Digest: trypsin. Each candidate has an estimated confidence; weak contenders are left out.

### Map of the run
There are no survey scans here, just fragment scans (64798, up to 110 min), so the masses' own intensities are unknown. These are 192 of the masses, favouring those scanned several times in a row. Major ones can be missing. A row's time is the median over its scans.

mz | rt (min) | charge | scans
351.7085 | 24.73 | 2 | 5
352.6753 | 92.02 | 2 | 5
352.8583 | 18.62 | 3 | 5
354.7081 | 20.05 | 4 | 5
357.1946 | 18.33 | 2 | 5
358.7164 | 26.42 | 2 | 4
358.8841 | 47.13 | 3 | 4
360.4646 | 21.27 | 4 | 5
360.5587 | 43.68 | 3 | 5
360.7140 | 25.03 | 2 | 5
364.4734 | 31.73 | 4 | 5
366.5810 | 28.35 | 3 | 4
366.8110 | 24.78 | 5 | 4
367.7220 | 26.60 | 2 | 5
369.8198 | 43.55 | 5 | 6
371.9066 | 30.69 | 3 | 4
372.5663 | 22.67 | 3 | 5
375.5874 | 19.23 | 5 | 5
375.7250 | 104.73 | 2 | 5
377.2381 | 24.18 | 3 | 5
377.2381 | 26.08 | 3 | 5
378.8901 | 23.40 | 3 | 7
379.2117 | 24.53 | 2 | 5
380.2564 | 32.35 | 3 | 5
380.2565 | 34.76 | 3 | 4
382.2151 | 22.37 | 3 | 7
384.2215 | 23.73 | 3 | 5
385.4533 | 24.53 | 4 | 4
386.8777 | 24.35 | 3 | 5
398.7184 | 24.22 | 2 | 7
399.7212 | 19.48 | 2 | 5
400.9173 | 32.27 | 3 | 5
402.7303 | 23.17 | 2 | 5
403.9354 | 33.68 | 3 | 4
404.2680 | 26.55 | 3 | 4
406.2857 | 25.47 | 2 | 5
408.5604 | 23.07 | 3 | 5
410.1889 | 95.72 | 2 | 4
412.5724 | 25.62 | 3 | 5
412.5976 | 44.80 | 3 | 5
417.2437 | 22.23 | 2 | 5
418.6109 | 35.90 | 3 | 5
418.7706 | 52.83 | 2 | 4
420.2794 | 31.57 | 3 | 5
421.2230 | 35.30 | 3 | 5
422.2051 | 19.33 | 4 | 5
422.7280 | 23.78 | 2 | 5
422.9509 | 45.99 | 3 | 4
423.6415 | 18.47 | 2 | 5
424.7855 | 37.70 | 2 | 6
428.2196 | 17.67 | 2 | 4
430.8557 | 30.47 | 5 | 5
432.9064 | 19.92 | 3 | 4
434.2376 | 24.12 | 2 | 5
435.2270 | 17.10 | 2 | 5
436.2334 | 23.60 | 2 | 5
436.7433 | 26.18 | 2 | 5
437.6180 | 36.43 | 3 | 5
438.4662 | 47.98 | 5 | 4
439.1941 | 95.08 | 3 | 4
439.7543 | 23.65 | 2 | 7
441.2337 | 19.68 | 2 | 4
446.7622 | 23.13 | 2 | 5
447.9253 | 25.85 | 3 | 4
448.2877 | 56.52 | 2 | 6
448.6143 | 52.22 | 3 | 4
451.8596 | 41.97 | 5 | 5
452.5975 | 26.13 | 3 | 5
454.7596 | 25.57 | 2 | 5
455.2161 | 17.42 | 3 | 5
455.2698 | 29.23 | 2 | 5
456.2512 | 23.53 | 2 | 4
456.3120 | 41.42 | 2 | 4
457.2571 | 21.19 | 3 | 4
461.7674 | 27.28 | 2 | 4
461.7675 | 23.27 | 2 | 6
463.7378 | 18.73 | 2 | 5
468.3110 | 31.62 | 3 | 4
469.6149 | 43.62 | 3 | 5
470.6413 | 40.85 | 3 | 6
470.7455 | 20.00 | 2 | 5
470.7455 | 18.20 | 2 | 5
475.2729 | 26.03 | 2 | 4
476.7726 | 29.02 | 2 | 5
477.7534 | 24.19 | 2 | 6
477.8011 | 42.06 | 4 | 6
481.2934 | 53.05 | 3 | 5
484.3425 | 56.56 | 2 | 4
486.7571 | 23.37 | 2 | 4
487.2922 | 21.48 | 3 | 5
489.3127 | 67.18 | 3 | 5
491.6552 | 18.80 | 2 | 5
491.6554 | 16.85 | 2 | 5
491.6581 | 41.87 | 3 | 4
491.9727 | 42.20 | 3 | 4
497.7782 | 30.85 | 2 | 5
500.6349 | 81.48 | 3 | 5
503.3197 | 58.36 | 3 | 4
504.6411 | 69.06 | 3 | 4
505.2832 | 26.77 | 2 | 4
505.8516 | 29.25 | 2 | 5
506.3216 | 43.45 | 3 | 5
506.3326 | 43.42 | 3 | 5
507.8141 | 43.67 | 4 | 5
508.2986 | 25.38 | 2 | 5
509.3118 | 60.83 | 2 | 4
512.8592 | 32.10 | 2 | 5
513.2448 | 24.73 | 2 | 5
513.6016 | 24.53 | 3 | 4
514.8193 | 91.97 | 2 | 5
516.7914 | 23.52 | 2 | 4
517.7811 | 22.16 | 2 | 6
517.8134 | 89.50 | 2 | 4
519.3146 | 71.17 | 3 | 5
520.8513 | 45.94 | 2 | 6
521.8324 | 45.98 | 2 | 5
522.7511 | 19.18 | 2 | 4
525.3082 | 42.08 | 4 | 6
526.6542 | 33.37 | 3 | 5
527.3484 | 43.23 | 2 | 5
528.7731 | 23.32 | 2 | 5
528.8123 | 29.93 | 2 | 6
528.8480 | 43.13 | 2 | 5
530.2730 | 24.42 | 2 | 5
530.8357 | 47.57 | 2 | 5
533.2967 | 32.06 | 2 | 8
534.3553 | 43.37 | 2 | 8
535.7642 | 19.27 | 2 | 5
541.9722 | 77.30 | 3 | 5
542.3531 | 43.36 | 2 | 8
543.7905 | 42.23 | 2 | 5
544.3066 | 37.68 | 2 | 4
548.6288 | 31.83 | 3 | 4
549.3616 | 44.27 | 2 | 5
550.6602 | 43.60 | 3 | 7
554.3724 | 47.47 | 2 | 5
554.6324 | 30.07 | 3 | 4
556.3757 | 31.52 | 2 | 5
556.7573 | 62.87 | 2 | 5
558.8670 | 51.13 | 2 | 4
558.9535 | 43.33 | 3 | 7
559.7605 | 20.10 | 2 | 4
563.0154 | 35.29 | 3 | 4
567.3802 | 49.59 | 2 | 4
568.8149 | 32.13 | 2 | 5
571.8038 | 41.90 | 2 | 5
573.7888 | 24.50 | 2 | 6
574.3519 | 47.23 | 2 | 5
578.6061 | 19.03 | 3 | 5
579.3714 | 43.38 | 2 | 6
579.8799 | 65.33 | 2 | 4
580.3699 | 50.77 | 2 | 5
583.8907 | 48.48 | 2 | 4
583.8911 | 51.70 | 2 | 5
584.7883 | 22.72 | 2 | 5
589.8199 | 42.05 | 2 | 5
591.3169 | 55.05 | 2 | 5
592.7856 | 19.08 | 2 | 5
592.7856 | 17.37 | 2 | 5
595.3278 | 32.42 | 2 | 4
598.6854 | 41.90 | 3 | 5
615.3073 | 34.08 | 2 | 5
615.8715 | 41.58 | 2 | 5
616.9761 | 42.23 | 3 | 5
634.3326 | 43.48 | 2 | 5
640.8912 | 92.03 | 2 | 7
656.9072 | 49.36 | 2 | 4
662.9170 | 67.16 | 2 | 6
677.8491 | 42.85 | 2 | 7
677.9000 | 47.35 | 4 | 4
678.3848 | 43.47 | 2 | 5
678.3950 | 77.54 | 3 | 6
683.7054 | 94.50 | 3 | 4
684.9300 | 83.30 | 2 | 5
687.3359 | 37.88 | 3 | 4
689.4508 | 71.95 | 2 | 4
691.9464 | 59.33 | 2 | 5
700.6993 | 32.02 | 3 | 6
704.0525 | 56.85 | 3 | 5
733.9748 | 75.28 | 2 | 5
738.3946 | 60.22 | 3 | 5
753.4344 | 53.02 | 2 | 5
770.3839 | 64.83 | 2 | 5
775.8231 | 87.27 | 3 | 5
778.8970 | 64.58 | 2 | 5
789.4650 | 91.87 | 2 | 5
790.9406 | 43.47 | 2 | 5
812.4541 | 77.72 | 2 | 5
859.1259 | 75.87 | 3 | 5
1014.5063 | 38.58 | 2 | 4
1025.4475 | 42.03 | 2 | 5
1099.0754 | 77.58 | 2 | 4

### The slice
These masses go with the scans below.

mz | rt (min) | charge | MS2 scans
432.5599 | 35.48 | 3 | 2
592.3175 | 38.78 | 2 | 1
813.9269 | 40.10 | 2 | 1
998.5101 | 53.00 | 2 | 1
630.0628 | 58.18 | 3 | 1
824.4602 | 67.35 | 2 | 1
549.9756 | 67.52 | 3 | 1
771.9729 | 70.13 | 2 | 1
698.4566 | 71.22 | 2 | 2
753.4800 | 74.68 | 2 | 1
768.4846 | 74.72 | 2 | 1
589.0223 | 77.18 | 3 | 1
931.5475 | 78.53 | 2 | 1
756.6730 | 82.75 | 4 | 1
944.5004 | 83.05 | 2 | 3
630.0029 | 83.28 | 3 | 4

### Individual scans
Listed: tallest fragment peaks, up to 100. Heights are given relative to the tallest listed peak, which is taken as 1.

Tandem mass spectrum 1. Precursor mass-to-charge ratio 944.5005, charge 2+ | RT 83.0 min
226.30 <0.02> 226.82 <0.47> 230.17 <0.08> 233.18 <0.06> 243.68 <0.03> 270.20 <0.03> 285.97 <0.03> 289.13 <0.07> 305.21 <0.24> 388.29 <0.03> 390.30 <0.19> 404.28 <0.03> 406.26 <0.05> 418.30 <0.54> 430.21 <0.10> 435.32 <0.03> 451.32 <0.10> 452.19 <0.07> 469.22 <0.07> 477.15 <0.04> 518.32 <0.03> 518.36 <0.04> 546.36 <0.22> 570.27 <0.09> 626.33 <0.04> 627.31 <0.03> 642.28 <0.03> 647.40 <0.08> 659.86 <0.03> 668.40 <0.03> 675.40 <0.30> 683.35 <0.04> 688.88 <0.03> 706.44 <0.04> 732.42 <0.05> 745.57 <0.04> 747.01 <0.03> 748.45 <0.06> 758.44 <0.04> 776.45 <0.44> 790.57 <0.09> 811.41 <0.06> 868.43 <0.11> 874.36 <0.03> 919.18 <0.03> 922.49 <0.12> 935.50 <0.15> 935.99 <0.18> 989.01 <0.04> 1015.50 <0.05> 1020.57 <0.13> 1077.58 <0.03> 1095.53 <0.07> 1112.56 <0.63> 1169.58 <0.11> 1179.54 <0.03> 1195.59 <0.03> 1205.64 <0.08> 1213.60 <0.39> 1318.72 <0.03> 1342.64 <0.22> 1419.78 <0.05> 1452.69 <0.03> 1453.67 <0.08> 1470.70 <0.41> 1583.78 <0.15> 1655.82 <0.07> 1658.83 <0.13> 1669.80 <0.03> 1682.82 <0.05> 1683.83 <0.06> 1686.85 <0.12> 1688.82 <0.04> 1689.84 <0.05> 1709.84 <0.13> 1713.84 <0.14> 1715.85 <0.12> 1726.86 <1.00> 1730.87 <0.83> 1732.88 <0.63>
Peak assignments: 469.22 y3; 570.27 y4; 683.35 y5; 811.41 y6; 868.43 y7; 1015.50 y8; 1112.56 y9; 1213.60 y10; 1342.64 y11; 1470.70 y12; 418.30 b1; 546.36 b2; 675.40 b3; 776.45 b4; 1020.57 b6; 1077.58 b7; 1205.64 b8; 1318.72 b9; 1419.78 b10; 289.13 y2-NH3; 452.19 y3-NH3; 1095.53 y9-NH3; 1195.59 y10-H2O; 1452.69 y12-H2O; 1453.67 y12-NH3; 758.44 b4-H2O; 390.30 a1; 518.36 a2; 647.40 a3; 748.45 a4; 935.99 prec-NH3++; 430.21 int PFGQ; 305.21 cleaved tag
Sequence: [TMTpro]-LQETPFGQLTYMR
Estimated probability: 99%
Close rivals: none

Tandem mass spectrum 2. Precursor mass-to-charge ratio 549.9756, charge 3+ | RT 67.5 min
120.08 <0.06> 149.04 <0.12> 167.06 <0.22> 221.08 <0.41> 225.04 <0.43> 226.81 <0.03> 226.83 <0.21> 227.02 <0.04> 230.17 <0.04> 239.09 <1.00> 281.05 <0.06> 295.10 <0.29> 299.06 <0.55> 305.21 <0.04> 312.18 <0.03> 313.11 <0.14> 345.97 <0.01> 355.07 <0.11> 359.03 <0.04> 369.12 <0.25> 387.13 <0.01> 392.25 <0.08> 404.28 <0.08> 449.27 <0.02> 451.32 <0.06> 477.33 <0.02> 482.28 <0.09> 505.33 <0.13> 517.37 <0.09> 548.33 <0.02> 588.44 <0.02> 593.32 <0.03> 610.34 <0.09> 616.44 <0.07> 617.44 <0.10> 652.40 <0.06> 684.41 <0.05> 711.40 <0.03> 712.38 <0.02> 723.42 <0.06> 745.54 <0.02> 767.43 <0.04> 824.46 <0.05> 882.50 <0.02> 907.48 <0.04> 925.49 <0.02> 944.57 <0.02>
Peak assignments: 312.18 y2; 482.28 y4; 610.34 y5; 723.42 y6; 392.25 b1; 505.33 b2; 652.40 b3; 767.43 b4; 824.46 b5; 925.49 b6; 593.32 y5-NH3; 907.48 b6-H2O; 477.33 a2; 120.08 immonium F; 305.21 cleaved tag
Sequence: [TMTpro]-SLFDGTLQGIHR
Estimated probability: 90%
Close rivals: none

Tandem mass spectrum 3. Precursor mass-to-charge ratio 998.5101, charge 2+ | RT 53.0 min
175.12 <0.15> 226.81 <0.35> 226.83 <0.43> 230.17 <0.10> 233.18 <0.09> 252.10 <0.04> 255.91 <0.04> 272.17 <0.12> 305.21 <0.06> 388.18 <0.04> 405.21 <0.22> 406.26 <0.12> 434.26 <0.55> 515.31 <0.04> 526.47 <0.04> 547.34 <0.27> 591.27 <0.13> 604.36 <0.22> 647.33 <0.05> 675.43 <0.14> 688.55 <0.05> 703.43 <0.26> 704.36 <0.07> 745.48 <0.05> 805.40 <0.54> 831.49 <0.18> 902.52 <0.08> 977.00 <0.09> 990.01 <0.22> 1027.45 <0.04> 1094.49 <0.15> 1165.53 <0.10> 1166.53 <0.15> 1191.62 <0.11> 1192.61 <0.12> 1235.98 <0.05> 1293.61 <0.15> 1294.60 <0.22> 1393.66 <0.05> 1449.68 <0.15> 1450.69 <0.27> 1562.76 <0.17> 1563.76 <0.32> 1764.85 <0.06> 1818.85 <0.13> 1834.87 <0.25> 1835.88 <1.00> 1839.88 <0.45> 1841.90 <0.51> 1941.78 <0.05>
Peak assignments: 175.12 y1; 405.21 y3; 591.27 y5; 704.36 y6; 805.40 y7; 1094.49 y10; 1165.53 y11; 1449.68 y14; 1562.76 y15; 434.26 b1; 547.34 b2; 604.36 b3; 703.43 b4; 831.49 b5; 902.52 b6; 1191.62 b9; 388.18 y3-NH3; 406.26 a1; 675.43 a4; 305.21 cleaved tag; 1192.61 b9 M+1; 1563.76 y15 M+1
Sequence: [TMTpro]-ELGVQASSDTIGETER
Estimated probability: 99%
Close rivals: none

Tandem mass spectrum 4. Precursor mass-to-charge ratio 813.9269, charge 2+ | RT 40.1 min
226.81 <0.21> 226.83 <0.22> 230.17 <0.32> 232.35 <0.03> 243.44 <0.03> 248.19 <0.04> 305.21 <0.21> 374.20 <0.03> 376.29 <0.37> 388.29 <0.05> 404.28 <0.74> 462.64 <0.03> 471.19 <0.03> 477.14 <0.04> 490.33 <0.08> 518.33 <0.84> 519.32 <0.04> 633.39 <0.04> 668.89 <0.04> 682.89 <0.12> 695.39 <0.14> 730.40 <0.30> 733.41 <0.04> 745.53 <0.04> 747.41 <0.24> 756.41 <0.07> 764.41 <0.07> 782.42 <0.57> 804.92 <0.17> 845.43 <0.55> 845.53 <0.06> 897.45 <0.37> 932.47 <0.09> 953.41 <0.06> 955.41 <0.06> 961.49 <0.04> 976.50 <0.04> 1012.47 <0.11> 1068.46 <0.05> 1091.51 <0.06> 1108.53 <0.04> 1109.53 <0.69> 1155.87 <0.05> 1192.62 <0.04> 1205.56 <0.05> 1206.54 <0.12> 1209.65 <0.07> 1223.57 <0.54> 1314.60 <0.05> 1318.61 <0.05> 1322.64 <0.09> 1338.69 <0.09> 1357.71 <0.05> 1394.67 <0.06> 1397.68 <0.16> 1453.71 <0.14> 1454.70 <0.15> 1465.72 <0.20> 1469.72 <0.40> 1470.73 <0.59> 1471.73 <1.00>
Peak assignments: 695.39 y3; 782.42 y4; 897.45 y5; 1012.47 y6; 1109.53 y7; 1223.57 y8; 404.28 b1; 518.33 b2; 730.40 b4; 845.43 b5; 932.47 b6; 682.89 b7++; 747.41 b8++; 764.41 y4-H2O; 1091.51 y7-H2O; 1205.56 y8-H2O; 1206.54 y8-NH3; 376.29 a1; 490.33 a2; 804.92 prec-H2O++; 305.21 cleaved tag
Sequence: [TMTpro]-VNPDDSK[TMTpro]ED
Estimated probability: 99%
Close rivals: none

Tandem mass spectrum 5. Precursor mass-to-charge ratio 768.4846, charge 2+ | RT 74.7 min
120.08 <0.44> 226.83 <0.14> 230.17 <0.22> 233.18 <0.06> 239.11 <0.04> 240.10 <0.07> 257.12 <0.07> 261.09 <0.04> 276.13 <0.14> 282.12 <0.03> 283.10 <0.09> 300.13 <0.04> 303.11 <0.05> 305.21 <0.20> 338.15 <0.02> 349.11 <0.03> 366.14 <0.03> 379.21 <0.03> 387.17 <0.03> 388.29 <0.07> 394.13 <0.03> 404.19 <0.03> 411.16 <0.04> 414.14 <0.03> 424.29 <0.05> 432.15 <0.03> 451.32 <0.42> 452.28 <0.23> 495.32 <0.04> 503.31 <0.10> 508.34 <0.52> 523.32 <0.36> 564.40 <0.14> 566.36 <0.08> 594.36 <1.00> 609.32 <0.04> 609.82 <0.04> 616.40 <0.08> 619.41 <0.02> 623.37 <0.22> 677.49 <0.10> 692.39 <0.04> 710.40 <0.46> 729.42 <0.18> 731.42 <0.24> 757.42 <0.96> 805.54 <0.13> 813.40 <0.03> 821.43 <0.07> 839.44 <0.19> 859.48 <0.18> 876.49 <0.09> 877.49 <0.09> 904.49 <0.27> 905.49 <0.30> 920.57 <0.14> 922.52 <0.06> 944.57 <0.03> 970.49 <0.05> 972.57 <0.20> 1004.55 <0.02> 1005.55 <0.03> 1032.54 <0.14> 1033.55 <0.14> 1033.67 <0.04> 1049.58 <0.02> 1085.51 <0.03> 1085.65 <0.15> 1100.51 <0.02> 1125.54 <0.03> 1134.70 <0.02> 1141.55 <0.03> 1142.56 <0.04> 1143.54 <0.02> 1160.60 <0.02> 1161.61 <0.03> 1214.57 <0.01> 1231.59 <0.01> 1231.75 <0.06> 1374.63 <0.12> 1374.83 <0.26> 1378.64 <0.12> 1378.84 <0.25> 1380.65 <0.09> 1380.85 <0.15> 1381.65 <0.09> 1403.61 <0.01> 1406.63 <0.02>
Peak assignments: 451.32 y1; 564.40 y2; 677.49 y3; 920.57 y5; 503.31 b2; 616.40 b3; 859.48 b5; 972.57 b6; 1085.65 b7; 944.57 a6; 305.21 cleaved tag
Sequence: [TMTpro]-TPIQDLLK[TMTpro]
Estimated probability: 45%
Close rivals: [TMTpro]-TPIDQLLK[TMTpro], 45%
The peaks leave doubt about the order of one residue pair.

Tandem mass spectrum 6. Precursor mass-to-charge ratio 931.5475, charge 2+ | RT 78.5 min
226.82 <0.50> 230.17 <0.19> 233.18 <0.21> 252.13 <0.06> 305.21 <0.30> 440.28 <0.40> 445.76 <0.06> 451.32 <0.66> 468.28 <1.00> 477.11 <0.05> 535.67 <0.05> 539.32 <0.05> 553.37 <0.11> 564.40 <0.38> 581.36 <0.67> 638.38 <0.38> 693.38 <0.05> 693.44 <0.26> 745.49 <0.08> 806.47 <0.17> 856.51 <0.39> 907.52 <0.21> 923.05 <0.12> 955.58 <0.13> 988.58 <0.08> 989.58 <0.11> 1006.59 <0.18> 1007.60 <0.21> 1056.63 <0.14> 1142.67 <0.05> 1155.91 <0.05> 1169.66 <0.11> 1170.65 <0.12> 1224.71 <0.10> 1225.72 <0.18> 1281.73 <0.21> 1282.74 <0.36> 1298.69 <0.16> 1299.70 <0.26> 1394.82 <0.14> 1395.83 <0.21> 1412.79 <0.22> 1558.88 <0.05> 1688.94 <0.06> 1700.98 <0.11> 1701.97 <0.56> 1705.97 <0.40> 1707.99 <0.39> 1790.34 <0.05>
Peak assignments: 451.32 y1; 564.40 y2; 693.44 y3; 856.51 y4; 955.58 y5; 1056.63 y6; 1224.71 y8; 1281.73 y9; 1394.82 y10; 468.28 b1; 581.36 b2; 638.38 b3; 806.47 b5; 907.52 b6; 1006.59 b7; 1169.66 b8; 1298.69 b9; 988.58 b7-H2O; 440.28 a1; 553.37 a2; 305.21 cleaved tag; 1007.60 b7 M+1; 1170.65 b8 M+1; 1395.83 y10 M+1
Sequence: [TMTpro]-YLGPATVYEIK[TMTpro]
Estimated probability: 99%
Close rivals: none

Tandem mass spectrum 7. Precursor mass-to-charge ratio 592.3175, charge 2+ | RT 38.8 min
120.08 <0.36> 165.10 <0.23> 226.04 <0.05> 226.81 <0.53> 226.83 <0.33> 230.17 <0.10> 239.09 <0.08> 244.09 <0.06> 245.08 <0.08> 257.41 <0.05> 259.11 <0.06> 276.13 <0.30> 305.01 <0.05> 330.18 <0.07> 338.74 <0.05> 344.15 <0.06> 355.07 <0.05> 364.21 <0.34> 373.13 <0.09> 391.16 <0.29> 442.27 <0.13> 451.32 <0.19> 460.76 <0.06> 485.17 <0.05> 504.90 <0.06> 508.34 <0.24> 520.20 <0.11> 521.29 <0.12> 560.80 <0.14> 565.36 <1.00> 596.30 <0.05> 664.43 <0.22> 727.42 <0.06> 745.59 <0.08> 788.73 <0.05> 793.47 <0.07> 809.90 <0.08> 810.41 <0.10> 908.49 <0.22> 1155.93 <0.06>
Peak assignments: 451.32 y1; 508.34 y2; 565.36 y3; 664.43 y4; 793.47 y5; 908.49 y6; 276.13 b2; 391.16 b3; 520.20 b4; 259.11 b2-NH3; 244.09 int QD; 245.08 int DE; 344.15 int DEV; 373.13 int QDE; 120.08 immonium F
Sequence: FQDEVGGK[TMTpro]
Estimated probability: 99%
Close rivals: none

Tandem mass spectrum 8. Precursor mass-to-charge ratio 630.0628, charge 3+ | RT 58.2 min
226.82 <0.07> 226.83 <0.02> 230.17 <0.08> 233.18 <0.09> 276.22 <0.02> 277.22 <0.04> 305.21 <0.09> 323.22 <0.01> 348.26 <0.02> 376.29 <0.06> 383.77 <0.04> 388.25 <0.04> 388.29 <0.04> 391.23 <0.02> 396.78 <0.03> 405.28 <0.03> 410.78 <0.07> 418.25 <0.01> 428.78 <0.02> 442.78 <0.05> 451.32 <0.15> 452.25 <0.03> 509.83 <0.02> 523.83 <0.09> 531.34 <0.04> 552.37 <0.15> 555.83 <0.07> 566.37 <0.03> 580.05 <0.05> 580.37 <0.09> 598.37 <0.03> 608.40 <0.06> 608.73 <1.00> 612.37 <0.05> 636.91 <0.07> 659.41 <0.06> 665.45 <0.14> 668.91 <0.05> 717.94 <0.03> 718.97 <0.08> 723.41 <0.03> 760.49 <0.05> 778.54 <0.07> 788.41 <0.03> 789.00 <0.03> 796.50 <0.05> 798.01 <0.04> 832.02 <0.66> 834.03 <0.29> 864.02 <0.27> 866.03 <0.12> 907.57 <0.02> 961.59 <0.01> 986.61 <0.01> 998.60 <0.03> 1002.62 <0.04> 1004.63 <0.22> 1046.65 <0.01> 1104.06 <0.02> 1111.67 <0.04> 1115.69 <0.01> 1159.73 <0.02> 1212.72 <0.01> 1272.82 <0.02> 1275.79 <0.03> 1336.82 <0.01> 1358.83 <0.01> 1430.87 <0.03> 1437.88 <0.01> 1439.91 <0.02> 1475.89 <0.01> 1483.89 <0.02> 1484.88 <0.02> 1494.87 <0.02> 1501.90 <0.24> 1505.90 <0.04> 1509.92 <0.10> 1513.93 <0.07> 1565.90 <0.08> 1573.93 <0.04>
Peak assignments: 451.32 y1; 552.37 y2; 665.45 y3; 778.54 y4; 907.57 y5; 1004.63 y6; 718.97 y7++; 452.25 b1; 442.78 b2++; 555.83 b4++; 612.37 b5++; 1336.82 b6; 668.91 b6++; 986.61 y6-H2O; 1046.65 b4-CH4SO; 1159.73 b5-CH4SO; 1272.82 b6-CH4SO; 608.73 prec-CH4SO+++; 305.21 cleaved tag
Sequence: [TMTpro]-M[Oxidation]K[TMTpro]PEILTK[TMTpro]
Estimated probability: 99%
Close rivals: none

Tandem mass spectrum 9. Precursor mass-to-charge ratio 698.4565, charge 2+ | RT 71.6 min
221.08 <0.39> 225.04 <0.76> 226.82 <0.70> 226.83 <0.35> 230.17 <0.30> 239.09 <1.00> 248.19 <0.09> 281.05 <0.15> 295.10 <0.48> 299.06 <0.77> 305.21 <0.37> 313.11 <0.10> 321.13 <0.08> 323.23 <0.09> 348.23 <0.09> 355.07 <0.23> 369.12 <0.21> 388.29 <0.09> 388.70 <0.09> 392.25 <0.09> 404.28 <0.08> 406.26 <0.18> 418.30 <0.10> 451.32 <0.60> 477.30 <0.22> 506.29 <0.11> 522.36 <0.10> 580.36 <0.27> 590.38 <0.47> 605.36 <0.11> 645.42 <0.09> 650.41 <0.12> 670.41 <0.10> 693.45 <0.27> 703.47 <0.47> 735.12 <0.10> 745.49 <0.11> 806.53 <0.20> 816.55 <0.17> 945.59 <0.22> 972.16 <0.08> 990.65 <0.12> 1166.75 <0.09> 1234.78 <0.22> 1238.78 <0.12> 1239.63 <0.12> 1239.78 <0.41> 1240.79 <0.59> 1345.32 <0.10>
Peak assignments: 451.32 y1; 580.36 y2; 693.45 y3; 806.53 y4; 990.65 y6; 406.26 b1; 477.30 b2; 590.38 b3; 703.47 b4; 816.55 b5; 945.59 b6; 305.21 cleaved tag
Sequence: [TMTpro]-TALLLEK[TMTpro]
Estimated probability: 99%
Close rivals: none

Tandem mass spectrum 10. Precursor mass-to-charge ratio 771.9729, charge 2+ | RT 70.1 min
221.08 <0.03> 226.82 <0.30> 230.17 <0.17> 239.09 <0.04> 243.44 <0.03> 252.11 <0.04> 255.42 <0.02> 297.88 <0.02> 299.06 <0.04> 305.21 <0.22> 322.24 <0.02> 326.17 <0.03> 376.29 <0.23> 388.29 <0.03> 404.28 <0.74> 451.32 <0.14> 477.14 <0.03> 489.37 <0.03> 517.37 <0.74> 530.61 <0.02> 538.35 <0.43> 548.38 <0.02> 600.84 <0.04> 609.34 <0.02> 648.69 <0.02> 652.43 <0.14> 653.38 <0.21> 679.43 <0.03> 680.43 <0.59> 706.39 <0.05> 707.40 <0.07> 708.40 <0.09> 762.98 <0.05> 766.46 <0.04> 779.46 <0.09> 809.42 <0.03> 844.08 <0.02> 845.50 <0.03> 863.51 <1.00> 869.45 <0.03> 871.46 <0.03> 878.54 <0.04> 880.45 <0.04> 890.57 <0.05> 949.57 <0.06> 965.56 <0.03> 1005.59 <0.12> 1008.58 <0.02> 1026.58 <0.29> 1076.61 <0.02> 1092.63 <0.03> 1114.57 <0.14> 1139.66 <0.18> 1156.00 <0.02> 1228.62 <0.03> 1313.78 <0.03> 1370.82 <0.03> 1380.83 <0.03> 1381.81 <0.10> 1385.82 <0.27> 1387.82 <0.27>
Peak assignments: 451.32 y1; 538.35 y2; 653.38 y3; 766.46 y4; 863.51 y5; 1026.58 y6; 1139.66 y7; 404.28 b1; 517.37 b2; 680.43 b3; 890.57 b5; 1005.59 b6; 1092.63 b7; 845.50 y5-H2O; 1008.58 y6-H2O; 376.29 a1; 489.37 a2; 652.43 a3; 326.17 int PIN[Deamidated]; 305.21 cleaved tag
Sequence: [TMTpro]-VLYPIN[Deamidated]SK[TMTpro]
Estimated probability: 99%
Close rivals: none

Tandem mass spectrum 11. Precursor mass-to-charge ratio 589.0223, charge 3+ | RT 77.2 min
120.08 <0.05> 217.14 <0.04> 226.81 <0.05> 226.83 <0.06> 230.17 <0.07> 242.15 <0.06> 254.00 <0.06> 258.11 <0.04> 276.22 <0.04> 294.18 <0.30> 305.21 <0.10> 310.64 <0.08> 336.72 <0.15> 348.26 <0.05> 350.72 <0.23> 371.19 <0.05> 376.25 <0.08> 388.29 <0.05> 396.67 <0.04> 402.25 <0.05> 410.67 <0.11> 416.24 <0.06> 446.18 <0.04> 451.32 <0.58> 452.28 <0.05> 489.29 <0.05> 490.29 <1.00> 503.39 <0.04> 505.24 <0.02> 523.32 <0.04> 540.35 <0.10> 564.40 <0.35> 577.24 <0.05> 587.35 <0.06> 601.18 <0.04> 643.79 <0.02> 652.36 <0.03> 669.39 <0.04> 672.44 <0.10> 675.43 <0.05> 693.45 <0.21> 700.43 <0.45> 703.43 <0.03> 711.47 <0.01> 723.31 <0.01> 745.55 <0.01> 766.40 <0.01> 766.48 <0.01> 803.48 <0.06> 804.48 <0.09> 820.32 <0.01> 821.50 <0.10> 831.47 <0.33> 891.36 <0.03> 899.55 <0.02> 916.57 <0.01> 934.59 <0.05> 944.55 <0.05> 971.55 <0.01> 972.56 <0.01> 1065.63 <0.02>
Peak assignments: 451.32 y1; 564.40 y2; 693.45 y3; 821.50 y4; 934.59 y5; 1065.63 y6; 376.25 b1; 490.29 b2; 587.35 b3; 700.43 b4; 831.47 b5; 944.55 b6; 675.43 y3-H2O; 804.48 y4-NH3; 402.25 y4-H2O++; 916.57 y5-H2O; 348.26 a1; 672.44 a4; 242.15 int LQ; 258.11 int QE; 371.19 int LQE; 305.21 cleaved tag
Sequence: [TMTpro]-ANPLMLQEIK[TMTpro]
Estimated probability: 99%
Close rivals: none

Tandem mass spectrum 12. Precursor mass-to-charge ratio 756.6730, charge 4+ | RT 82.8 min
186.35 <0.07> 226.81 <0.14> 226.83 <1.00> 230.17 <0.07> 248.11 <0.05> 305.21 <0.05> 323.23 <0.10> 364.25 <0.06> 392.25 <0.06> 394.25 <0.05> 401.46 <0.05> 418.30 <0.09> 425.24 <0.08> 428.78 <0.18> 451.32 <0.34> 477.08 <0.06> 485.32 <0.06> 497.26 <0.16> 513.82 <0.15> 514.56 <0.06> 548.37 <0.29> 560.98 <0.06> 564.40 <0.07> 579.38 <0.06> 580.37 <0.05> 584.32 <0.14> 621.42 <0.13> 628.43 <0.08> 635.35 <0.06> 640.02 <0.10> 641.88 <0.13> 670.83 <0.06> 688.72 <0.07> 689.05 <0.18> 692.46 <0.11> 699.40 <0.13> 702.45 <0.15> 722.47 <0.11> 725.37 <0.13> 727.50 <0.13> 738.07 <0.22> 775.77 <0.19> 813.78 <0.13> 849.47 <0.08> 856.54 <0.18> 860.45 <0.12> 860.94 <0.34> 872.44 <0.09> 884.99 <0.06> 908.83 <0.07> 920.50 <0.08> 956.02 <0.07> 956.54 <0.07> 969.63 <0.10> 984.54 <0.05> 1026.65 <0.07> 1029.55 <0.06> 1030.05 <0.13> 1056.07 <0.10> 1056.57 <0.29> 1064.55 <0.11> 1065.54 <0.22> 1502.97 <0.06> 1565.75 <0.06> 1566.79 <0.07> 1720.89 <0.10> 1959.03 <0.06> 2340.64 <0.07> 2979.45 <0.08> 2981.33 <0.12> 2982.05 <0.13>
Peak assignments: 451.32 y1; 564.40 y2; 621.42 y3; 722.47 y4; 641.88 b6++; 699.40 b7++; 849.47 b10++; 884.99 b11++; 920.50 b12++; 956.02 b13++; 1029.55 b14++; 584.32 y8-NH3++; 305.21 cleaved tag; 1030.05 b14++ M+1
Sequence: [TMTpro]-TAPK[TMTpro]FEDQATAAAM[Oxidation]LMTGIK[TMTpro]
Estimated probability: 80%
Close rivals: [TMTpro]-TAPK[TMTpro]FEDQATAAAMLM[Oxidation]TGIK[TMTpro], 20%
The fragments leave the site open.

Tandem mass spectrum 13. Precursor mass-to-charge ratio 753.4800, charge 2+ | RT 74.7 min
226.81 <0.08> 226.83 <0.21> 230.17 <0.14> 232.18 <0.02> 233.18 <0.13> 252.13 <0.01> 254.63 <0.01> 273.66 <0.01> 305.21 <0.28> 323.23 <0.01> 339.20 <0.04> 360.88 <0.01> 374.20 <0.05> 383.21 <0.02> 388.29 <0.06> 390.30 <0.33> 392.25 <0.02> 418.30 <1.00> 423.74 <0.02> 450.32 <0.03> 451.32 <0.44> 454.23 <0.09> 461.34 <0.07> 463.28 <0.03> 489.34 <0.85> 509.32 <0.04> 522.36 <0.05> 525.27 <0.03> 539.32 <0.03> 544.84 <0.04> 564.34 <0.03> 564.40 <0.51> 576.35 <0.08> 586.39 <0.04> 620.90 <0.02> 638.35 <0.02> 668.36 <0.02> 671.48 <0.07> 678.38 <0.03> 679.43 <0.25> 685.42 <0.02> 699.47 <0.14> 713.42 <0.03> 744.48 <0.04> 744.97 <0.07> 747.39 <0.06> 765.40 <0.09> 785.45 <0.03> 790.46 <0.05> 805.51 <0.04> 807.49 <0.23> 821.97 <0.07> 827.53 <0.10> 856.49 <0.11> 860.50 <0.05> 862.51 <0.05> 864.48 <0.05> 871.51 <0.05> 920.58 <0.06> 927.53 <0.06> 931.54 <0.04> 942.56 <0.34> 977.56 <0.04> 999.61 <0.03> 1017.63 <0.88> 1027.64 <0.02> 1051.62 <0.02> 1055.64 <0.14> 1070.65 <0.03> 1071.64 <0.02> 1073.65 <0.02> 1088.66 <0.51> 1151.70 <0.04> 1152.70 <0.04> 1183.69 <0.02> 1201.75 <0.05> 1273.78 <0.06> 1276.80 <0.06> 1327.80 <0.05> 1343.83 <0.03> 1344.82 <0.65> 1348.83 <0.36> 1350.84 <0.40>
Peak assignments: 451.32 y1; 564.40 y2; 679.43 y3; 807.49 y4; 920.58 y5; 1017.63 y6; 509.32 y6++; 1088.66 y7; 544.84 y7++; 418.30 b1; 489.34 b2; 586.39 b3; 699.47 b4; 827.53 b5; 942.56 b6; 1055.64 b7; 790.46 y4-NH3; 999.61 y6-H2O; 1070.65 y7-H2O; 1071.64 y7-NH3; 390.30 a1; 461.34 a2; 671.48 a4; 744.48 prec-H2O++; 744.97 prec-NH3++; 339.20 int PLQ; 454.23 int PLQD; 305.21 cleaved tag
Sequence: [TMTpro]-IAPLQDLK[TMTpro]
Estimated probability: 99%
Close rivals: none

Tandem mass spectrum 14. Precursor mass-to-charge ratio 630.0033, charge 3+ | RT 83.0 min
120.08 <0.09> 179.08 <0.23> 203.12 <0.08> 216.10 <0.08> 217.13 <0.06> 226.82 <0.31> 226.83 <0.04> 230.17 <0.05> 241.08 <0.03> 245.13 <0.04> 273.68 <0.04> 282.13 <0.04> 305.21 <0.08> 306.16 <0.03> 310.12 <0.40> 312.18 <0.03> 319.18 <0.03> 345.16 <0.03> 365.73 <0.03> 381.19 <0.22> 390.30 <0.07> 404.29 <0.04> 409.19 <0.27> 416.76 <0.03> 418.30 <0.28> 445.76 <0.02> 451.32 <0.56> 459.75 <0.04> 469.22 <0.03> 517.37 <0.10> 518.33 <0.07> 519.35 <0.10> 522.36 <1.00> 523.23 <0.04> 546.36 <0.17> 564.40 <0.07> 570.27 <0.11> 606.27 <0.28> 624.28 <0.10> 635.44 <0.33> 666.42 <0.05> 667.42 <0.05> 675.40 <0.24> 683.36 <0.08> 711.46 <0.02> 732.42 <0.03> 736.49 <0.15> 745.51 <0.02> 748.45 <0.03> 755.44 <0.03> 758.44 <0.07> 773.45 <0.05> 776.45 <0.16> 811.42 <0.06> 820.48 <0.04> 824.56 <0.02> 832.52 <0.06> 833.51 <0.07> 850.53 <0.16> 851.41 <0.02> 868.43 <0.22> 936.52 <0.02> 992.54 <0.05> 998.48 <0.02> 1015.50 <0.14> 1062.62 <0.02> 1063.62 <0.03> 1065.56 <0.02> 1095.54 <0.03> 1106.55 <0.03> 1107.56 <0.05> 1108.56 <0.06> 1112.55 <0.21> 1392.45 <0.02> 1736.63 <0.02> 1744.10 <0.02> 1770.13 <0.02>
Same neutral mass as scan 1, at another charge and at about the same time. The peaks in common include scan 1's b4, y3, y4, y5, y6, y7, y8 and y9.
Peak assignments: 306.16 y2; 469.22 y3; 570.27 y4; 683.36 y5; 811.42 y6; 868.43 y7; 1015.50 y8; 1112.55 y9; 418.30 b1; 546.36 b2; 675.40 b3; 776.45 b4; 851.41 y7-NH3; 998.48 y8-NH3; 758.44 b4-H2O; 390.30 a1; 748.45 a4; 120.08 immonium F; 305.21 cleaved tag
Sequence: [TMTpro]-LQETPFGQLTYMR
Estimated probability: 99%
Close rivals: none

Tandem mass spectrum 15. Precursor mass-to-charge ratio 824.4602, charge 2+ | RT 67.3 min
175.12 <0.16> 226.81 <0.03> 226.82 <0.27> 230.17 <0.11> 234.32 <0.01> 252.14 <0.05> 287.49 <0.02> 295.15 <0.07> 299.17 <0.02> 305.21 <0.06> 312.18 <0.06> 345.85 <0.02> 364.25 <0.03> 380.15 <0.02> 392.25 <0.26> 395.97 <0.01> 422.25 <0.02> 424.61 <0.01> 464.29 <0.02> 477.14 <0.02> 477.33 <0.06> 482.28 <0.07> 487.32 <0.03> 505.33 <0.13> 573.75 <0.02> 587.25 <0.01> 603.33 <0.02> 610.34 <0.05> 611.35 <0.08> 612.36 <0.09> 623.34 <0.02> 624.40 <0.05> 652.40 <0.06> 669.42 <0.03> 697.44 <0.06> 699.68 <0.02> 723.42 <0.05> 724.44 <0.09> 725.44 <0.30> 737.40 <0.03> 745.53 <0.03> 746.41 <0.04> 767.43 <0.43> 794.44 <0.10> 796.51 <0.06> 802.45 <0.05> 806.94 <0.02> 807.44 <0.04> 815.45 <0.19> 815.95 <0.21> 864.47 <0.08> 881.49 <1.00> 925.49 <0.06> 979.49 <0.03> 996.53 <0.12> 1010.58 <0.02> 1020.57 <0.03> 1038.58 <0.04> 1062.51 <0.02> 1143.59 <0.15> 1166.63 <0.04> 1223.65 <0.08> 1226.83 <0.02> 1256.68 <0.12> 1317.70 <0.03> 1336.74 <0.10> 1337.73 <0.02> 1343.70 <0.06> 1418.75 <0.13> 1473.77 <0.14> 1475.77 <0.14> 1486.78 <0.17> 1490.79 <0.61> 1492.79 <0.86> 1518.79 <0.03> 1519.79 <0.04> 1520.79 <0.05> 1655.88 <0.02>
Same neutral mass as scan 2, at another charge and at about the same time. Recurring here: scan 2's b2, b3, b4, b6, y2, y4, y5 and y6.
Peak assignments: 175.12 y1; 312.18 y2; 482.28 y4; 610.34 y5; 723.42 y6; 881.49 y8; 996.53 y9; 1143.59 y10; 1256.68 y11; 392.25 b1; 505.33 b2; 652.40 b3; 767.43 b4; 925.49 b6; 1038.58 b7; 1166.63 b8; 1223.65 b9; 1336.74 b10; 737.40 b11++; 295.15 y2-NH3; 807.44 y7-NH3; 864.47 y8-NH3; 979.49 y9-NH3; 487.32 b2-H2O; 1020.57 b7-H2O; 364.25 a1; 477.33 a2; 624.40 a3; 1010.58 a7; 815.45 prec-H2O++; 815.95 prec-NH3++; 299.17 int LQG; 305.21 cleaved tag
Sequence: [TMTpro]-SLFDGTLQGIHR
Estimated probability: 99%
Close rivals: none

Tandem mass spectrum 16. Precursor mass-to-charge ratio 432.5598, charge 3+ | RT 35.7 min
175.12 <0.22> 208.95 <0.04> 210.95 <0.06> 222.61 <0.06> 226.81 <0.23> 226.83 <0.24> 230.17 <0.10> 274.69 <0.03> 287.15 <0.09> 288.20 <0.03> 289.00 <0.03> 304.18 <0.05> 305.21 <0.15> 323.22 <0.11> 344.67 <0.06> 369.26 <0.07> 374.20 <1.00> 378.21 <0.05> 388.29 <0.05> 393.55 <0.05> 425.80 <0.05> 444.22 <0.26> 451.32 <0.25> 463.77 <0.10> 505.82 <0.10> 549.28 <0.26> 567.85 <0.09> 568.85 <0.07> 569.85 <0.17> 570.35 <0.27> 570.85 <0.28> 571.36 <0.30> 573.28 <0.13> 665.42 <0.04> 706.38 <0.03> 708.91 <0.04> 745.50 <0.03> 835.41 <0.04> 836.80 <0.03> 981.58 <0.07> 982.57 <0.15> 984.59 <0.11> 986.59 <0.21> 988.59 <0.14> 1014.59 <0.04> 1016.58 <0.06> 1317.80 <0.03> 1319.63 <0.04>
Peak assignments: nothing assigned
Sequence: none found

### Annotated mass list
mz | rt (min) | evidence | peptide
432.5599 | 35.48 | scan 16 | not assigned
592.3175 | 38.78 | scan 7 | FQDEVGGK[TMTpro]
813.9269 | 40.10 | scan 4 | [TMTpro]-VNPDDSK[TMTpro]ED
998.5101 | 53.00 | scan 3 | [TMTpro]-ELGVQASSDTIGETER
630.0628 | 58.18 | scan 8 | [TMTpro]-M[Oxidation]K[TMTpro]PEILTK[TMTpro]
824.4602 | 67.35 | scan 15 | [TMTpro]-SLFDGTLQGIHR
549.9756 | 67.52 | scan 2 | [TMTpro]-SLFDGTLQGIHR
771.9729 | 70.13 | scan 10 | [TMTpro]-VLYPIN[Deamidated]SK[TMTpro]
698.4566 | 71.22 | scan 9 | [TMTpro]-TALLLEK[TMTpro]
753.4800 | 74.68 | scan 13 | [TMTpro]-IAPLQDLK[TMTpro]
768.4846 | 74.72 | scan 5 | [TMTpro]-TPIQDLLK[TMTpro] (only a guess)
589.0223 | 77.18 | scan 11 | [TMTpro]-ANPLMLQEIK[TMTpro]
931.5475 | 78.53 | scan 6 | [TMTpro]-YLGPATVYEIK[TMTpro]
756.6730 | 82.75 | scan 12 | [TMTpro]-TAPK[TMTpro]FEDQATAAAM[Oxidation]LMTGIK[TMTpro] (site uncertain)
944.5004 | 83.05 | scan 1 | [TMTpro]-LQETPFGQLTYMR
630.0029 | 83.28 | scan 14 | [TMTpro]-LQETPFGQLTYMR